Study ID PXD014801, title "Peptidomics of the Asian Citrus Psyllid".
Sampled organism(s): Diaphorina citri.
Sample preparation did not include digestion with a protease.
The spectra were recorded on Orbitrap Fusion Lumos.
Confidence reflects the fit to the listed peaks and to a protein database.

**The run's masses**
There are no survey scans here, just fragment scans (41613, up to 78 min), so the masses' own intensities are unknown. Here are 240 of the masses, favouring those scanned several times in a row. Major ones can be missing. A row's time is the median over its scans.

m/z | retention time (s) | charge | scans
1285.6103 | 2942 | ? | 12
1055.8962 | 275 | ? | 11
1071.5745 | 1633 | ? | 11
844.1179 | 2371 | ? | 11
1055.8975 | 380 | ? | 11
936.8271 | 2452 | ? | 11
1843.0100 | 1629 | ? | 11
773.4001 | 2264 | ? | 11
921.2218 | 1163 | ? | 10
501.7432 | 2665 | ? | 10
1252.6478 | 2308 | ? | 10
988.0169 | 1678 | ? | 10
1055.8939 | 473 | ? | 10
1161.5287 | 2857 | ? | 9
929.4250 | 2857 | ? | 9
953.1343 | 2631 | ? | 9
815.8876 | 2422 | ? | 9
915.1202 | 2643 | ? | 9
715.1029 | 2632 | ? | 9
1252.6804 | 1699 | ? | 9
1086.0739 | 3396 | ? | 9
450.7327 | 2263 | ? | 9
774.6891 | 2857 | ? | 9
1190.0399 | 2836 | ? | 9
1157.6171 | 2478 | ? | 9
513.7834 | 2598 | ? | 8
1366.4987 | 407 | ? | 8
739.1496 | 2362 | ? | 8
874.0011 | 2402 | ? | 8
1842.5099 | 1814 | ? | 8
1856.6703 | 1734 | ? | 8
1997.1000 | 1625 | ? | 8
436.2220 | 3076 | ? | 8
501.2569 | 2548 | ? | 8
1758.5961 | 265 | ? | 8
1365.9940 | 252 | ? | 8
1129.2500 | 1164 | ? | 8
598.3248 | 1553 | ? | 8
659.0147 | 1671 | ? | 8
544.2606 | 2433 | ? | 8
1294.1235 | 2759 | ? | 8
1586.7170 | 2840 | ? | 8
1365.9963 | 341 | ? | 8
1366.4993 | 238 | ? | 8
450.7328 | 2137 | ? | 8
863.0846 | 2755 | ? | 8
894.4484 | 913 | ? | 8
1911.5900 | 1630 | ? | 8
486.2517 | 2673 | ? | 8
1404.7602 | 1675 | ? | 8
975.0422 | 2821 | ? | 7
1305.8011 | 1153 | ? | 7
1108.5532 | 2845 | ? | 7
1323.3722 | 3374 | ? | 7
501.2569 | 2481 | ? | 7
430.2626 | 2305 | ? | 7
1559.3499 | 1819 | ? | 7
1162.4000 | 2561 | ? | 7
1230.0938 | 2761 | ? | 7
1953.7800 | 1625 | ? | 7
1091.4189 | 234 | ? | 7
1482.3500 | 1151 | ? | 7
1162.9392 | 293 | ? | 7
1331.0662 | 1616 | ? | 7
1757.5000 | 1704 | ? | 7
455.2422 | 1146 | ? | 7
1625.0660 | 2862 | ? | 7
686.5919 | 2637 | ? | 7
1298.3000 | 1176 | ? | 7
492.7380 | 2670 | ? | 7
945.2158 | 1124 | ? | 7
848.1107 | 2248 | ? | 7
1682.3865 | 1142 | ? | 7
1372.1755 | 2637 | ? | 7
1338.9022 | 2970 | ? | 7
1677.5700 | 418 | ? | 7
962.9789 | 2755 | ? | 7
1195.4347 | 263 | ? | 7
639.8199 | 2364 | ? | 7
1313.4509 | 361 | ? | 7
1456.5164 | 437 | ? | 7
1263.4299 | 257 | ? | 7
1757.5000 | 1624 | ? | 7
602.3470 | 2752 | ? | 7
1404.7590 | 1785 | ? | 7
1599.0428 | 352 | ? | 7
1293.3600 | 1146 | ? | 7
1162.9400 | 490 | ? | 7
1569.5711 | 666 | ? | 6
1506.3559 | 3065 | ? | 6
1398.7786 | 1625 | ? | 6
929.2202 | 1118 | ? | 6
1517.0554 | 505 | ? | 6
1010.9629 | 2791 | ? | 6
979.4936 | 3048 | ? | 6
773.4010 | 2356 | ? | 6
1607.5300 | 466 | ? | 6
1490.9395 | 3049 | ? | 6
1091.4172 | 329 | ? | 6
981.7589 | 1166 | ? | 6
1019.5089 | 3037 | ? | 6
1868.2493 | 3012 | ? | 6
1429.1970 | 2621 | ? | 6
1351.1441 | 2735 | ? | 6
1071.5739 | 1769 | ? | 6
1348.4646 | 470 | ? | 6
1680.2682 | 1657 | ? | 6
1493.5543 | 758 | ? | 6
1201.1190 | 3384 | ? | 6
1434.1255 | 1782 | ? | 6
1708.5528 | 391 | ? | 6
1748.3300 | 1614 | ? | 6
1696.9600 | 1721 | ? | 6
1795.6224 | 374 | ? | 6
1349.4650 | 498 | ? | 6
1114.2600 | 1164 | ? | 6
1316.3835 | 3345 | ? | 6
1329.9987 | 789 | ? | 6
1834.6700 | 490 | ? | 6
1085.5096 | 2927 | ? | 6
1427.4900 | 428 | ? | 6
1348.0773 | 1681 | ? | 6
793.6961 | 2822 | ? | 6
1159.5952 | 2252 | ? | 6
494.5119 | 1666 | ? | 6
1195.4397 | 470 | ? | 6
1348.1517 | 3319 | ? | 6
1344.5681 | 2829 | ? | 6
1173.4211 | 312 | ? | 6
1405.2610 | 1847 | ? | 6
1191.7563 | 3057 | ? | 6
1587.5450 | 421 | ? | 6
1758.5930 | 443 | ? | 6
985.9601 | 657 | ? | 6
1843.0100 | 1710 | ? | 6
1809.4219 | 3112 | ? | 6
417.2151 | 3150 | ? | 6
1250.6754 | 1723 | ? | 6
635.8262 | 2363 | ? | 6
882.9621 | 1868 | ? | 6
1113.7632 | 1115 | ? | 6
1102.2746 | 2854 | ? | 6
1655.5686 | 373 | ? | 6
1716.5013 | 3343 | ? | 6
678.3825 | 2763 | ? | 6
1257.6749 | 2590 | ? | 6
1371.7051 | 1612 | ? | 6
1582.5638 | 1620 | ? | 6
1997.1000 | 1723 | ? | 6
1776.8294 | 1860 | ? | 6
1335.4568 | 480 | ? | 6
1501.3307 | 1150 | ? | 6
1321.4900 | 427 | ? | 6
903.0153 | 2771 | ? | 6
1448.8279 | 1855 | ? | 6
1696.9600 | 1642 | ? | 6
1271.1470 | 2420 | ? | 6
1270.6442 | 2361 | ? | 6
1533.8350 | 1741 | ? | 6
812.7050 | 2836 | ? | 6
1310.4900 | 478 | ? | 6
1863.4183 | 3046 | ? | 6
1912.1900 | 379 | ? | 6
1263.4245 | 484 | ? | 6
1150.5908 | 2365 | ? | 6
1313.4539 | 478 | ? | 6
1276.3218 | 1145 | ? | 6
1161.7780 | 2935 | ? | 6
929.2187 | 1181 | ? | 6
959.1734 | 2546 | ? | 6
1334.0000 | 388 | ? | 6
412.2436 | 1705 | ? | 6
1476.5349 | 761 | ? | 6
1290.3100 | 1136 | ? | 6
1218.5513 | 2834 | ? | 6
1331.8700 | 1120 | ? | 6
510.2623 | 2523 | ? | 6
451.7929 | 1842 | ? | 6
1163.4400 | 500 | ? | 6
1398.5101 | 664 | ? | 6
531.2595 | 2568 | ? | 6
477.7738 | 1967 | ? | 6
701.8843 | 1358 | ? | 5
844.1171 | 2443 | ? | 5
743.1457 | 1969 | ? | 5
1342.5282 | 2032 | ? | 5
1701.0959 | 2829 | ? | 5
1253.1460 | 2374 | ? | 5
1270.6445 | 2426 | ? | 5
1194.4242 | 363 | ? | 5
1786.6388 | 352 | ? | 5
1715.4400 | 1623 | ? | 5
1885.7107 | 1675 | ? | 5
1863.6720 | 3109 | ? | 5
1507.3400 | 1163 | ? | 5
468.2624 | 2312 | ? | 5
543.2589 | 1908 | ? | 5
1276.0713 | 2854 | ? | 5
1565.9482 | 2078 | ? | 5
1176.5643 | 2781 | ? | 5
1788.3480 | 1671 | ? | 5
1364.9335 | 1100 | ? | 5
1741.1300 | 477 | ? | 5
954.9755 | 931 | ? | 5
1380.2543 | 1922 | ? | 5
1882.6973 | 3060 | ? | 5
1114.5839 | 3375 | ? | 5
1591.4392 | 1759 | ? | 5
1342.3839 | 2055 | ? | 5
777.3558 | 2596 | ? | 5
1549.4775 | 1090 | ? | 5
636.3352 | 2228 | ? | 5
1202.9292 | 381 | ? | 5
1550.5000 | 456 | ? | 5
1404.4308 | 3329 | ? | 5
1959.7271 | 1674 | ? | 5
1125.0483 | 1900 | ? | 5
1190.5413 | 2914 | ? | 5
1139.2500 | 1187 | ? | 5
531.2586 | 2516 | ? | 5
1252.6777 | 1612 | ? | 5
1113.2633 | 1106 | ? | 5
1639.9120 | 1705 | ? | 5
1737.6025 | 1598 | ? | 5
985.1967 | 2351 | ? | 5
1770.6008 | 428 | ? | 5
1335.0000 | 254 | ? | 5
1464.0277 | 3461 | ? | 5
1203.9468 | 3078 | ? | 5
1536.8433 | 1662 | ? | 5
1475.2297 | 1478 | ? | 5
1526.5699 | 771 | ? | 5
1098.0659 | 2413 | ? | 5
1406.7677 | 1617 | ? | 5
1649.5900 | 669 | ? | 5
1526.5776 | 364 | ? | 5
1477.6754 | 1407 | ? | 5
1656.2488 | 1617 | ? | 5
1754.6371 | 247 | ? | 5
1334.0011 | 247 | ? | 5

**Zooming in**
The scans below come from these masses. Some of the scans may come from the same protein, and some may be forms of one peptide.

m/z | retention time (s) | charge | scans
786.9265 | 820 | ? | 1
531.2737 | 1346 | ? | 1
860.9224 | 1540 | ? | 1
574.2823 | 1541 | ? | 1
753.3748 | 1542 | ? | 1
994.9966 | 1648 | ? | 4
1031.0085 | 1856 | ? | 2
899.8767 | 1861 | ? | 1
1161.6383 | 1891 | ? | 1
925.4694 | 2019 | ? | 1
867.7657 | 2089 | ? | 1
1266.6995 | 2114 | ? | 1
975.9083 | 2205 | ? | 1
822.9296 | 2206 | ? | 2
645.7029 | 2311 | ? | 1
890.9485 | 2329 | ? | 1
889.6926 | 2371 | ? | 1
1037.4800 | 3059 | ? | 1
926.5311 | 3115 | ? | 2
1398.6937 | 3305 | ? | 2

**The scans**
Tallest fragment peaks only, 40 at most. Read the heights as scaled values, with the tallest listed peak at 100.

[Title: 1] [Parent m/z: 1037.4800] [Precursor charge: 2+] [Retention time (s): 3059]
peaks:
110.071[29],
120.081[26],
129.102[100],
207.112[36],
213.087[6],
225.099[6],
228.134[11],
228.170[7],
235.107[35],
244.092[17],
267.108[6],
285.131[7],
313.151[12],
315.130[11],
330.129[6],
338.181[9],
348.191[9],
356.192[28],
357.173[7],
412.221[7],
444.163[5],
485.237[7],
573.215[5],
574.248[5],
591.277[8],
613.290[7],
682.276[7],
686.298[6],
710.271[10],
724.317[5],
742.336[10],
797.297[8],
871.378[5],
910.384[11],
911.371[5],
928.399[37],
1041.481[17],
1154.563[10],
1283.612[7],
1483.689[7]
Peptide matches:
1. SFLNEAEELIGEEQEHSL - firm
From: Uncharacterized protein LOC108253554 (LOC108253554, A0A1S4EM14)
Fragment ions: 110.071 imm H; 120.081 imm F; 207.112 a2; 225.099 internal HS; 228.134 internal LN; 235.107 b2; 244.092 internal NE; 267.108 internal EH; 315.130 internal NEA; 330.129 internal EAE; 338.181 y3-H2O; 348.191 b3; 356.192 y3; 485.237 y4; 574.248 b5-NH3; 591.277 b5; 613.290 y5; 742.336 y6; 871.378 y7; 910.384 y8-H2O; 911.371 y8-NH3; 928.399 y8; 1041.481 y9; 1154.563 y10; 1283.612 y11; 1483.689 y13

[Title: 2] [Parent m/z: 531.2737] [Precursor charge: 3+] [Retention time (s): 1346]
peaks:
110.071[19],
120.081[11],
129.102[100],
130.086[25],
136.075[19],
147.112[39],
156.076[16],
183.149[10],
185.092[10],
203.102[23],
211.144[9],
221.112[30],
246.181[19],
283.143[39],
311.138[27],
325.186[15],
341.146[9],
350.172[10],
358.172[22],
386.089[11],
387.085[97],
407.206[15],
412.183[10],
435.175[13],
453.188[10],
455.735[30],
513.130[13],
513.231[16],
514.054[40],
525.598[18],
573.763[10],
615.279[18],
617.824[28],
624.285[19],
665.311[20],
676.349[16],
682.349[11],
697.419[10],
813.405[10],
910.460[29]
Peptide matches:
1. KNDPLNPHDDTVVK - firm
From: DNA-directed RNA polymerase II subunit RPB1-like (LOC103520562, A0A1S3DKT0)
Fragment ions: 110.071 imm H; 129.102 y1-H2O; 130.086 y1-NH3; 147.112 y1; 246.181 y2; 325.186 internal PLN; 341.146 b3-NH3; 358.172 b3; 407.206 y7²⁺; 455.735 y8²⁺; 525.598 prec-NH3³⁺; 573.763 b10²⁺; 615.279 b11-H2O²⁺; 617.824 y11²⁺; 624.285 b11²⁺; 665.311 b12-NH3²⁺; 676.349 y6; 682.349 b6; 813.405 y7; 910.460 y8

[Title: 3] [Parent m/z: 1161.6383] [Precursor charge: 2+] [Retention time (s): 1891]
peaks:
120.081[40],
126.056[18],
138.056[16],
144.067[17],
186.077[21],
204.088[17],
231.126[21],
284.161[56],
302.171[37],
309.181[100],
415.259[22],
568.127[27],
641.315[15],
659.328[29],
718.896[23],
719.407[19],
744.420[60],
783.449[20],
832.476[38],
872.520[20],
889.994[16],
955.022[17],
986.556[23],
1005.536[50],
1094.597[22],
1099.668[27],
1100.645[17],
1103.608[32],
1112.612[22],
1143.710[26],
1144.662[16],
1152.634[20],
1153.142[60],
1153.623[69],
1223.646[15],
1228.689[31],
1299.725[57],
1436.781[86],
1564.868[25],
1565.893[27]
Peptide matches:
1. STLLEDVKHAELNKPRMNKV - firm
From: Prohormone-2-like (LOC103508851, A0A3Q0IS93)
Fragment ions: 284.161 b3-H2O; 302.171 b3; 415.259 b4; 641.315 b6-H2O; 659.328 b6; 718.896 y12²⁺; 744.420 y6; 832.476 y14²⁺; 872.520 y7; 889.994 y15²⁺; 986.556 y8; 1005.536 b9-H2O; 1094.597 b10; 1152.634 prec-H2O²⁺; 1153.142 prec-NH3²⁺; 1223.646 b11; 1228.689 y10; 1299.725 y11; 1436.781 y12; 1564.868 y13

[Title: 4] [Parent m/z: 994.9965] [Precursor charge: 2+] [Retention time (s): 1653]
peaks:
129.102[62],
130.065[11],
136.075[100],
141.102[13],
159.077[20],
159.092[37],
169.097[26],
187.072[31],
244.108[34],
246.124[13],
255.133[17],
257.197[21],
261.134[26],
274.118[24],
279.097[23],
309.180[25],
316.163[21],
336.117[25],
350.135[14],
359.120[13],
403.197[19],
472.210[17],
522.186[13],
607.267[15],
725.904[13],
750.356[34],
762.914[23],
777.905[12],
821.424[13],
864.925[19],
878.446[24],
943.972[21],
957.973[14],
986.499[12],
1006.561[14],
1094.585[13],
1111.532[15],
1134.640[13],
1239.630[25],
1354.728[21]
Peptide matches:
1. GEYDGLGYKKKPAFSSWG-[-0.9840] - firm
From: Uncharacterized protein LOC108253554 (LOC108253554, A0A1S4EM14)
Fragment ions: 136.075 imm Y; 141.102 internal PA-CO; 159.077 a2; 159.092 imm W; 169.097 internal PA; 187.072 b2; 246.124 internal SW-CO; 257.197 internal KK; 261.134 y2; 274.118 internal SW; 279.097 internal YD; 316.163 internal PAF; 336.117 internal YDG; 350.135 b3; 403.197 internal PAFS; 522.186 b5; 725.904 y13-NH3²⁺; 750.356 y7; 762.914 y14²⁺; 777.905 b14²⁺; 821.424 b15²⁺; 864.925 b16²⁺; 878.446 y8; 957.973 b17²⁺; 986.499 prec-NH3²⁺; 1006.561 y9; 1111.532 b10; 1134.640 y10; 1239.630 b11; 1354.728 y12

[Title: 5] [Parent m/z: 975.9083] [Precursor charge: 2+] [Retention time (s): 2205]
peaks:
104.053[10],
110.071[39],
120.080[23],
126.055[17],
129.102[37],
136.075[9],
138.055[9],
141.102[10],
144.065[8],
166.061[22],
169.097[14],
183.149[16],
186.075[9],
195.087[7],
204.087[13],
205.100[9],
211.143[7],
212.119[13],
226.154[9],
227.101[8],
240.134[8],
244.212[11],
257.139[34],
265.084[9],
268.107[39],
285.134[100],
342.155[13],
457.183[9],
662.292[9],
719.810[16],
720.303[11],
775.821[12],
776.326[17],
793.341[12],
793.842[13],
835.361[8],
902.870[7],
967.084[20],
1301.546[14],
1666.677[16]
Peptide matches:
1. FHGDTFSRGFGNFDTMD - good
From: Uncharacterized protein LOC103514327 (LOC103514327, A0A1S3DB91)
Fragment ions: 104.053 imm M; 110.071 imm H; 120.080 imm F; 195.087 internal HG; 257.139 a2; 265.084 y2; 285.134 b2; 342.155 b3; 457.183 b4; 662.292 b12²⁺; 793.341 b14²⁺; 793.842 b14²⁺+i; 1666.677 y15

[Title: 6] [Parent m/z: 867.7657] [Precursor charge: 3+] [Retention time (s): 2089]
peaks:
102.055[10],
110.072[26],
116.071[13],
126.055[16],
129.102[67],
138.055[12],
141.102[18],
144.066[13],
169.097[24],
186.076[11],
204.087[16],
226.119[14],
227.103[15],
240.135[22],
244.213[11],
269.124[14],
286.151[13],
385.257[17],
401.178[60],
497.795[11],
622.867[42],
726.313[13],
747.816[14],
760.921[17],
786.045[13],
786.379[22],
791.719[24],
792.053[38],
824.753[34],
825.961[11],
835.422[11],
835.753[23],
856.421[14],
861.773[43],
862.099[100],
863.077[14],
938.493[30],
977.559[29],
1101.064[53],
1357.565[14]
Peptide matches:
1. ERDPNNPEEFEHLPRINERIP - good
From: Uncharacterized protein LOC103507178 isoform X1 (LOC103507178, A0A1S3CYT5)
Fragment ions: 102.055 a1; 110.072 imm H; 116.071 y1; 227.103 internal PE; 269.124 b2-NH3; 286.151 b2; 385.257 y3; 401.178 b3; 497.795 y8²⁺; 622.867 y10²⁺; 726.313 b6; 747.816 b12²⁺; 760.921 y12²⁺; 824.753 y20³⁺; 861.773 prec-H2O³⁺; 862.099 prec-NH3³⁺; 938.493 y15²⁺; 977.559 y8-NH3; 1101.064 y18²⁺; 1357.565 b11

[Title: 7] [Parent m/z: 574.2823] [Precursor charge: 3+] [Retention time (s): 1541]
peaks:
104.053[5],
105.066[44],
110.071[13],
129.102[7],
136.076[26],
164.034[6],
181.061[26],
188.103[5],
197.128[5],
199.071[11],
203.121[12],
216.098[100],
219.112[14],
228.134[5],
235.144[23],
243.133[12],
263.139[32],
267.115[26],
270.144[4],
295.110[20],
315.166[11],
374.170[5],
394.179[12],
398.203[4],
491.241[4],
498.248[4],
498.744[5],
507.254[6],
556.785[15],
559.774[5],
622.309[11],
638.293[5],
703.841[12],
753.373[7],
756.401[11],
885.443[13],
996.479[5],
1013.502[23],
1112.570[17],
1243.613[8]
Peptide matches:
1. SQVYMVQETRTHEI - firm
From: Paramyosin, long form (LOC103508718, A0A3Q0IRX6)
Fragment ions: 104.053 imm M; 110.071 imm H; 136.076 imm Y; 188.103 a2; 199.071 b2-NH3; 216.098 b2; 228.134 internal QV; 235.144 internal VY-CO; 243.133 y2-H2O; 263.139 internal VY; 267.115 internal YM-CO; 295.110 internal YM; 315.166 b3; 394.179 internal VYM; 398.203 y3; 498.248 y8-H2O²⁺; 498.744 y8-NH3²⁺; 507.254 y8²⁺; 556.785 y9²⁺; 622.309 y10²⁺; 703.841 y11²⁺; 753.373 y12²⁺; 756.401 y6; 885.443 y7; 996.479 y8-NH3; 1013.502 y8; 1112.570 y9; 1243.613 y10

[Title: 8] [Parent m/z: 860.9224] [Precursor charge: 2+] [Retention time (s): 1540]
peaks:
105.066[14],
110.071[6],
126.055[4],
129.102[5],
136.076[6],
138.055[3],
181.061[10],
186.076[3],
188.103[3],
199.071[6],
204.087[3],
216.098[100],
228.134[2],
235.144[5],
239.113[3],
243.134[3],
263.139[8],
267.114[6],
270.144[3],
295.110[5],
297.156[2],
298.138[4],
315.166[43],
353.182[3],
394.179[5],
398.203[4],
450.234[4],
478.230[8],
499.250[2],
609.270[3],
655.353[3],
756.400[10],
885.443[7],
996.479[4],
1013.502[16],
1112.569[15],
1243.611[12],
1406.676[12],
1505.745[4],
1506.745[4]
Same neutral mass as scan 7, at another charge and at about the same time. The peaks in common include that scan's b2, b3, y3, y6, y7, y8, y9 and y10.
Peptide matches:
1. SQVYMVQETRTHEI - firm
From: Paramyosin, long form (LOC103508718, A0A3Q0IRX6)
Fragment ions: 110.071 imm H; 136.076 imm Y; 188.103 a2; 199.071 b2-NH3; 216.098 b2; 228.134 internal QV; 235.144 internal VY-CO; 239.113 internal TH; 243.134 y2-H2O; 263.139 internal VY; 267.114 internal YM-CO; 295.110 internal YM; 297.156 b3-H2O; 298.138 b3-NH3; 315.166 b3; 394.179 internal VYM; 398.203 y3; 450.234 a4; 478.230 b4; 499.250 y4; 609.270 b5; 655.353 y5; 756.400 y6; 885.443 y7; 996.479 y8-NH3; 1013.502 y8; 1112.569 y9; 1243.611 y10; 1406.676 y11; 1505.745 y12; 1506.745 y12+i

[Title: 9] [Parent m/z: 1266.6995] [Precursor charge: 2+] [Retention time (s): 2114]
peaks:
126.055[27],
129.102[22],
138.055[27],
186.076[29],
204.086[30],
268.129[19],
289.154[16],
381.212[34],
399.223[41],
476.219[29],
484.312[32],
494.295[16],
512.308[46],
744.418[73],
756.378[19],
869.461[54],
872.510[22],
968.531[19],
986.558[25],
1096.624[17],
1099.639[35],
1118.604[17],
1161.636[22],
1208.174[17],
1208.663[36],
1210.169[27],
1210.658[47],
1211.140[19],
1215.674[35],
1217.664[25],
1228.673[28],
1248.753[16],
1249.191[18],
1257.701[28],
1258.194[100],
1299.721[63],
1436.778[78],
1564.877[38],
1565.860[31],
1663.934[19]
Against scan 3, the neutral mass is about 210.12 Da heavier. The peaks in common include scan 3's y6, y7, y8, y10, y11, y12 and y13. Shifted by that mass: that scan's b6 to 869.461 (b8 here).
Peptide matches:
1. LPSTLLEDVKHAELNKPRMNKV - firm
From: Prohormone-2-like (LOC103508851, A0A3Q0IS93)
Fragment ions: 381.212 b4-H2O; 399.223 b4; 484.312 a5; 494.295 b5-H2O; 512.308 b5; 744.418 y6; 869.461 b8; 872.510 y7; 968.531 b9; 986.558 y8; 1096.624 b10; 1099.639 y9; 1161.636 y20²⁺; 1208.174 b21²⁺; 1210.169 y21²⁺; 1210.658 y10-H2O; 1215.674 b11-H2O; 1228.673 y10; 1257.701 prec-H2O²⁺; 1258.194 prec-NH3²⁺; 1299.721 y11; 1436.778 y12; 1564.877 y13; 1663.934 y14

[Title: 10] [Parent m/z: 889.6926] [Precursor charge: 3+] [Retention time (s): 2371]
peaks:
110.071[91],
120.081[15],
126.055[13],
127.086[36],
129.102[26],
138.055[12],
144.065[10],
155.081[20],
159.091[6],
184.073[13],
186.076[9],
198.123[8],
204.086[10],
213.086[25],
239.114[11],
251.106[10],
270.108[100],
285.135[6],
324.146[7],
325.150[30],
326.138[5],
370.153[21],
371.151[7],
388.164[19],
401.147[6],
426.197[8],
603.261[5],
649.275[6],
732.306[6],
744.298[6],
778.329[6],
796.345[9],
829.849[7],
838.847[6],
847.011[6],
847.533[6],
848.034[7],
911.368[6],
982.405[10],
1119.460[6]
Peptide matches:
1. GPDMTSTDWHGDTFHADFGGFHTM - good
From: Uncharacterized protein LOC103514327 (LOC103514327, A0A1S3DB91)
Fragment ions: 110.071 imm H; 120.081 imm F; 127.086 a2; 155.081 b2; 159.091 imm W; 213.086 internal PD; 239.114 internal HT; 251.106 y2; 270.108 b3; 285.135 internal FH; 324.146 internal WH; 370.153 y3-H2O; 388.164 y3; 401.147 b4; 649.275 y6; 778.329 y7-H2O; 796.345 y7; 829.849 y15-H2O²⁺; 838.847 y15²⁺; 911.368 y8; 982.405 y9; 1119.460 y10

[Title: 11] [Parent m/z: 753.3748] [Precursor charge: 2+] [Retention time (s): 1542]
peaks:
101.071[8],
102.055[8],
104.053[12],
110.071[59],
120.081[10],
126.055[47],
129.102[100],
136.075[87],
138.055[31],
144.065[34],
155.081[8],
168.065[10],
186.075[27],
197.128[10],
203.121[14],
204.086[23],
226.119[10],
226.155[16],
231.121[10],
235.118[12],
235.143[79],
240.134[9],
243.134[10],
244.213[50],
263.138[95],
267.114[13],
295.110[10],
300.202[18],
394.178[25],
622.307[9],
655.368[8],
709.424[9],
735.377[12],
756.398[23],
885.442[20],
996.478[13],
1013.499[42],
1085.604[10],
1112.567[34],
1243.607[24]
Against scan 7, this peptide measures about 215.09 Da lighter. Shared peaks include that scan's y6, y7, y8, y9, y10 and y10²⁺.
Peptide matches:
1. VYMVQETRTHEI - good
From: Paramyosin, long form (LOC103508718, A0A3Q0IRX6)
Fragment ions: 101.071 imm Q; 102.055 imm E; 104.053 imm M; 110.071 imm H; 136.075 imm Y; 235.143 a2; 243.134 y2-H2O; 263.138 b2; 267.114 internal YM-CO; 295.110 internal YM; 394.178 b3; 622.307 y10²⁺; 756.398 y6; 885.442 y7; 996.478 y8-NH3; 1013.499 y8; 1112.567 y9; 1243.607 y10

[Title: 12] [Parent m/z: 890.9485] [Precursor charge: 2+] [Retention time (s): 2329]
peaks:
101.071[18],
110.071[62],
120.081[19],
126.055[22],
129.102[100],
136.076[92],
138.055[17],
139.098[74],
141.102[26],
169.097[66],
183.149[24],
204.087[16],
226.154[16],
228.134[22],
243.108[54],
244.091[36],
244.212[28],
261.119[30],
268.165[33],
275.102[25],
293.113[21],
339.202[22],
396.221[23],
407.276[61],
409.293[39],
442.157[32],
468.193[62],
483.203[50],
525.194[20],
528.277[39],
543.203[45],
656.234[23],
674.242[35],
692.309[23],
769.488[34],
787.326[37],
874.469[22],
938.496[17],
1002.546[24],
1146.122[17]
Peptide matches:
1. [+42.0106]-MMHTMIKPIGAPAVQN - good
From: Uncharacterized protein LOC103521477 (LOC103521477, A0A1S3DMH1)
Fragment ions: 101.071 imm Q; 110.071 imm H; 243.108 y2-H2O; 244.091 y2-NH3; 261.119 y2; 268.165 internal PIG; 339.202 internal PIGA; 396.221 internal PAVQ; 442.157 b3; 525.194 b4-H2O; 528.277 y5; 543.203 b4; 656.234 b5-H2O; 674.242 b5; 787.326 b6

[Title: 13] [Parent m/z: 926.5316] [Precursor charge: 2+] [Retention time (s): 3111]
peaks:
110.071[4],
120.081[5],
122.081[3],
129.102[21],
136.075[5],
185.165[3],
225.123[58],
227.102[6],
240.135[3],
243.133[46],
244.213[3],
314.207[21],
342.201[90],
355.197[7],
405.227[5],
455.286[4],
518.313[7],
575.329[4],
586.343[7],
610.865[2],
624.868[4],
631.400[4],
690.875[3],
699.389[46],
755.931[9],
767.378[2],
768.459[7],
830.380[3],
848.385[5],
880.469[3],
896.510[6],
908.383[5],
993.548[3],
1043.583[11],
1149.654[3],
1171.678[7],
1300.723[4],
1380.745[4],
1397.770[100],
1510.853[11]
Peptide matches:
1. [+42.0106]-SLVIPEKFQHILRVM - firm
From: Small ribosomal subunit protein uS13 (LOC103512510, Q0PXX0)
Fragment ions: 110.071 imm H; 120.081 imm F; 225.123 b2-H2O; 227.102 internal PE; 243.133 b2; 314.207 a3; 342.201 b3; 355.197 internal PEK; 405.227 y3; 455.286 b4; 518.313 y4; 586.343 y9²⁺; 631.400 y5; 690.875 y11-NH3²⁺; 699.389 y11²⁺; 755.931 y12²⁺; 767.378 internal PEKFQH; 768.459 y6; 896.510 y7; 1043.583 y8; 1171.678 y9; 1300.723 y10; 1380.745 y11-NH3; 1397.770 y11; 1510.853 y12

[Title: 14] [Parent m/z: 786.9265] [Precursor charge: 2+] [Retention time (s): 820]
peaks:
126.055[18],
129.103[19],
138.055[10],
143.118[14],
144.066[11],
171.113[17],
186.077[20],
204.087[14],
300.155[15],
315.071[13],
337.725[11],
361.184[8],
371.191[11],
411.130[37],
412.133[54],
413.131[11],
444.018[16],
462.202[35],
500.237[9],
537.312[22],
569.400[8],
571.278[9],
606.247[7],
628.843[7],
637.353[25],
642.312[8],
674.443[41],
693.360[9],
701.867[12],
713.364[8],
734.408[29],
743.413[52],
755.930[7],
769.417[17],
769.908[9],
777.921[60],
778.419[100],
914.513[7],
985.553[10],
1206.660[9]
Peptide matches:
1. AVEAEAAAADKKRRS - firm
From: Papilin-like (LOC103506437, A0A1S3CW98)
Fragment ions: 143.118 a2; 171.113 b2; 300.155 b3; 371.191 b4; 500.237 b5; 537.312 y10²⁺; 569.400 internal KKRR; 571.278 b6; 628.843 y12-NH3²⁺; 637.353 y12²⁺; 642.312 b7; 674.443 y5; 693.360 y13-NH3²⁺; 701.867 y13²⁺; 734.408 b14²⁺; 777.921 prec-H2O²⁺; 778.419 prec-NH3²⁺; 914.513 y8-NH3; 985.553 y9-NH3

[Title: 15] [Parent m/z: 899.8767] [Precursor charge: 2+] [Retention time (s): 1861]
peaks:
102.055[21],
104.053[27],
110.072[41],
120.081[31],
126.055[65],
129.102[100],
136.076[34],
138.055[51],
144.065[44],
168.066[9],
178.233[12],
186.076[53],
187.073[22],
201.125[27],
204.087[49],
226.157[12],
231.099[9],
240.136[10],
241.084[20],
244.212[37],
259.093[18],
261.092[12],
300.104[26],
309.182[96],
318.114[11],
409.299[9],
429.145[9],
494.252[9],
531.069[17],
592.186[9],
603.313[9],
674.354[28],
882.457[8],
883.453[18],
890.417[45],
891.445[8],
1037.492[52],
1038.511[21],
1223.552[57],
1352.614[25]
Peptide matches:
1. EGMEEGEFSEAREDLA - firm
From: Tubulin alpha chain (LOC103513788, A0A3Q0J2J8)
Fragment ions: 102.055 a1; 104.053 imm M; 120.081 imm F; 187.073 b2; 300.104 b3-H2O; 318.114 b3; 429.145 b4-H2O; 603.313 y5; 674.354 y6; 890.417 y8; 1037.492 y9; 1223.552 y11; 1352.614 y12

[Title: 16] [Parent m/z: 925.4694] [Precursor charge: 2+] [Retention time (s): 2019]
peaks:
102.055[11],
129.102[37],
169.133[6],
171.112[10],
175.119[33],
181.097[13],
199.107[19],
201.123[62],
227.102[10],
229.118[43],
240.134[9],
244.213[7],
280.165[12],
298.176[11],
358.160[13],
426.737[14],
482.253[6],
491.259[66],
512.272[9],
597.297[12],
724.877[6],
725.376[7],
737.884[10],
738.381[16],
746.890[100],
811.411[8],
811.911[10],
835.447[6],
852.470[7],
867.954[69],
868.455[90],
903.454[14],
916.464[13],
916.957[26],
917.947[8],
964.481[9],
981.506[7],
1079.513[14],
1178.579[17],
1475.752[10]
Peptide matches:
1. DLEPTVVDEVRTGTYR - good
From: Tubulin alpha chain (LOC103513788, A0A3Q0J2J8)
Fragment ions: 102.055 imm E; 171.112 internal PT-CO; 175.119 y1; 181.097 internal PT-H2O; 199.107 internal PT; 201.123 a2; 227.102 internal EP; 229.118 b2; 280.165 internal PTV-H2O; 298.176 internal PTV; 358.160 b3; 482.253 y8-H2O²⁺; 491.259 y8²⁺; 512.272 internal PTVVD; 597.297 y5; 737.884 y13-H2O²⁺; 738.381 y13-NH3²⁺; 746.890 y13²⁺; 811.411 y14²⁺; 811.911 y14²⁺+i; 835.447 y7-NH3; 852.470 y7; 867.954 y15²⁺; 868.455 y15²⁺+i; 916.464 prec-H2O²⁺; 916.957 prec-NH3²⁺; 964.481 y8-NH3; 981.506 y8; 1178.579 y10-NH3; 1475.752 y13-NH3

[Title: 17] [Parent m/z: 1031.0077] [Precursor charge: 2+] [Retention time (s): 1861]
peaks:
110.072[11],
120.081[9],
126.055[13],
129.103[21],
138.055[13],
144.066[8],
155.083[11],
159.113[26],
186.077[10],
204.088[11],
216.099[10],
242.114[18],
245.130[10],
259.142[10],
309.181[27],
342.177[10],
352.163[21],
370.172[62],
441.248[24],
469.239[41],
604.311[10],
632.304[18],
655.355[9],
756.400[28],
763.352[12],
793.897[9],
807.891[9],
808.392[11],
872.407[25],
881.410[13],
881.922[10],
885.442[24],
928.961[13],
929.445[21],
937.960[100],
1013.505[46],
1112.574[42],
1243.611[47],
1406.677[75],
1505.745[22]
Compared with scan 8, the neutral mass is about 340.17 Da heavier. Recurring here: that scan's y5, y6, y7, y8, y9, y10 and y12.
Peptide matches:
1. SVPGSQVYMVQETRTHEI - good
From: Paramyosin, long form (LOC103508718, A0A3Q0IRX6)
Fragment ions: 110.072 imm H; 155.083 internal PG; 159.113 a2; 216.099 internal SQ; 242.114 internal PGS; 370.172 internal PGSQ; 469.239 internal PGSQV; 632.304 internal PGSQVY; 655.355 y5; 756.400 y6; 885.442 y7; 928.961 y16-H2O²⁺; 929.445 y16-NH3²⁺; 937.960 y16²⁺; 1013.505 y8; 1112.574 y9; 1243.611 y10; 1406.677 b13; 1505.745 y12

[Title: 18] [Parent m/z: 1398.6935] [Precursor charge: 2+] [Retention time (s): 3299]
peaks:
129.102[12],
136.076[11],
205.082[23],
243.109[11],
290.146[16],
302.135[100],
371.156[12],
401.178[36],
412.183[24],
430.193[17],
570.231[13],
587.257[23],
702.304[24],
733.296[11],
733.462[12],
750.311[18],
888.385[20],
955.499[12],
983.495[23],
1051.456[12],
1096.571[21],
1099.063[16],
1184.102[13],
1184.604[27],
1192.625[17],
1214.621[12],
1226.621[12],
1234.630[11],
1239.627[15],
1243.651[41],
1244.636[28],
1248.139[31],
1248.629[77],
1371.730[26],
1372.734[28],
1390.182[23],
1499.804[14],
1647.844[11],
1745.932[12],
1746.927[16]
Peptide matches:
1. SPADSQLQRLFKQFVYWTGNQPGE - firm
From: Uncharacterized protein LOC108253554 (LOC108253554, A0A1S4EM14)
Fragment ions: 136.076 imm Y; 205.082 y2; 243.109 internal NQ; 302.135 y3; 371.156 b4; 401.178 internal TGNQ; 412.183 y4-H2O; 430.193 y4; 702.304 y7; 888.385 y8; 955.499 a9; 983.495 b9; 1051.456 y9; 1096.571 b10; 1184.102 b20²⁺; 1184.604 b20²⁺+i; 1226.621 b11-NH3; 1239.627 b21-NH3²⁺; 1243.651 b11; 1248.139 b21²⁺; 1371.730 b12; 1372.734 b12+i; 1390.182 prec-NH3²⁺; 1499.804 b13; 1745.932 b15; 1746.927 b15+i

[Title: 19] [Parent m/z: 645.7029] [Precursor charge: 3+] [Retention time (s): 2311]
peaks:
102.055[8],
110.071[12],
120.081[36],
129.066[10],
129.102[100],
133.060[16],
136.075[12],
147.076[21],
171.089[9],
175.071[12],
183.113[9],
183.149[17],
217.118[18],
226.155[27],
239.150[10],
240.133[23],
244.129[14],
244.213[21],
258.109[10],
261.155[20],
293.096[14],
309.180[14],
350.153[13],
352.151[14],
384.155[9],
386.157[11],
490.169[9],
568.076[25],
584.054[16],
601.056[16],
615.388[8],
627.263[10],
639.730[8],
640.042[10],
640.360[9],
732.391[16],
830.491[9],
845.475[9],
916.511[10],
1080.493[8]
Peptide matches:
1. SSTSQKILAFEKLIQKN - firm
From: Protein PXR1-like (LOC103507555, A0A3Q0IPI1)
Fragment ions: 102.055 imm E; 120.081 imm F; 133.060 y1; 147.076 a2; 175.071 b2; 244.129 y2-NH3; 258.109 b3-H2O; 261.155 y2; 615.388 y5; 732.391 b7; 830.491 y14²⁺; 845.475 b8; 916.511 b9

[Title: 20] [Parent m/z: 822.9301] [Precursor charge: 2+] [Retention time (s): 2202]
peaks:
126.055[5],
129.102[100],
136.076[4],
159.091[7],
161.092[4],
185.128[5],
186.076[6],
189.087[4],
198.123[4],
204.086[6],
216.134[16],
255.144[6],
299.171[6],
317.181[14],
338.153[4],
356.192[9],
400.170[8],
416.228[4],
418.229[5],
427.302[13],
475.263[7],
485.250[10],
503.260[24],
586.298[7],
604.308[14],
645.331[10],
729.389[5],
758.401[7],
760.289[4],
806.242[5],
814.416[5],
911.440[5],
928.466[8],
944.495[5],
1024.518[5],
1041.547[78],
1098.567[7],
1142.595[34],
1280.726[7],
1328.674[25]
Peptide matches:
1. TSKWTPWLRNENI - firm
From: Neuropeptide CNMamide (A0A2U9PG59)
Fragment ions: 159.091 imm W; 161.092 a2; 189.087 b2; 198.123 internal SK-H2O; 216.134 internal SK; 299.171 b3-H2O; 317.181 b3; 416.228 internal KWT; 475.263 a4; 485.250 b4-H2O; 503.260 b4; 586.298 b5-H2O; 604.308 b5; 645.331 y5; 814.416 prec-NH3²⁺; 944.495 y7; 1024.518 y8-NH3; 1041.547 y8; 1142.595 y9; 1328.674 y10

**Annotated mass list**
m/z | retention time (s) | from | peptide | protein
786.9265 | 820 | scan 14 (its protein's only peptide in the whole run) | AVEAEAAAADKKRRS | Papilin-like (A0A1S3CW98) (rests on one peptide)
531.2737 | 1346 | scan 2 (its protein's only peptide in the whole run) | KNDPLNPHDDTVVK | DNA-directed RNA polymerase II subunit RPB1-like (A0A1S3DKT0) (rests on one peptide)
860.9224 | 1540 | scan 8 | SQVYMVQETRTHEI | Paramyosin, long form (A0A3Q0IRX6)
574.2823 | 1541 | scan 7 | SQVYMVQETRTHEI | Paramyosin, long form (A0A3Q0IRX6)
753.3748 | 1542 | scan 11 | VYMVQETRTHEI | Paramyosin, long form (A0A3Q0IRX6)
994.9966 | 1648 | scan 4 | GEYDGLGYKKKPAFSSWG-[-0.9840] | Uncharacterized protein LOC108253554 (A0A1S4EM14)
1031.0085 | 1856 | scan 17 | SVPGSQVYMVQETRTHEI | Paramyosin, long form (A0A3Q0IRX6)
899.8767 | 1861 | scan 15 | EGMEEGEFSEAREDLA | Tubulin alpha chain (A0A3Q0J2J8)
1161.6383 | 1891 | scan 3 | STLLEDVKHAELNKPRMNKV | Prohormone-2-like (A0A3Q0IS93)
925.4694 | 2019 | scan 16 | DLEPTVVDEVRTGTYR | Tubulin alpha chain (A0A3Q0J2J8)
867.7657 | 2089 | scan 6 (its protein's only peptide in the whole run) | ERDPNNPEEFEHLPRINERIP | Uncharacterized protein LOC103507178 isoform X1 (A0A1S3CYT5) (rests on one peptide)
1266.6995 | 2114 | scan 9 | LPSTLLEDVKHAELNKPRMNKV | Prohormone-2-like (A0A3Q0IS93)
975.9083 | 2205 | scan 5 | FHGDTFSRGFGNFDTMD | Uncharacterized protein LOC103514327 (A0A1S3DB91)
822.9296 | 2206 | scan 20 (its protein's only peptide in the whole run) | TSKWTPWLRNENI | Neuropeptide CNMamide (A0A2U9PG59) (rests on one peptide)
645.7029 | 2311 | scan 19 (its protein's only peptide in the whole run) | SSTSQKILAFEKLIQKN | Protein PXR1-like (A0A3Q0IPI1) (rests on one peptide)
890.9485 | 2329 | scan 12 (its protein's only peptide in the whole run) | [+42.0106]-MMHTMIKPIGAPAVQN | Uncharacterized protein LOC103521477 (A0A1S3DMH1) (rests on one peptide)
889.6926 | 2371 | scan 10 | GPDMTSTDWHGDTFHADFGGFHTM | Uncharacterized protein LOC103514327 (A0A1S3DB91)
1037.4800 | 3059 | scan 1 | SFLNEAEELIGEEQEHSL | Uncharacterized protein LOC108253554 (A0A1S4EM14)
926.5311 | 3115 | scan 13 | [+42.0106]-SLVIPEKFQHILRVM | Small ribosomal subunit protein uS13 (Q0PXX0)
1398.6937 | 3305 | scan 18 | SPADSQLQRLFKQFVYWTGNQPGE | Uncharacterized protein LOC108253554 (A0A1S4EM14)

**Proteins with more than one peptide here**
- Scans 1, 4 and 18: 3 peptides of Uncharacterized protein LOC108253554 (LOC108253554, A0A1S4EM14). These scans cover residues 170-187, 194-211 and 266-289 of its 381 residues.
- Scans 3 and 9: 2 peptides of Prohormone-2-like (LOC103508851, A0A3Q0IS93). These scans cover residues 19-40 of its 292 residues.
- Scans 5 and 10: 2 peptides of Uncharacterized protein LOC103514327 (LOC103514327, A0A1S3DB91). These scans cover residues 314-330 and 565-588 of its 589 residues.
- Scans 7, 8, 11 and 17: 3 peptides of Paramyosin, long form (LOC103508718, A0A3Q0IRX6). These scans cover residues 1332-1349 of its 1349 residues.
- Scans 15 and 16: 2 peptides of Tubulin alpha chain (LOC103513788, A0A3Q0J2J8). These scans cover residues 34-49 and 376-391 of its 415 residues.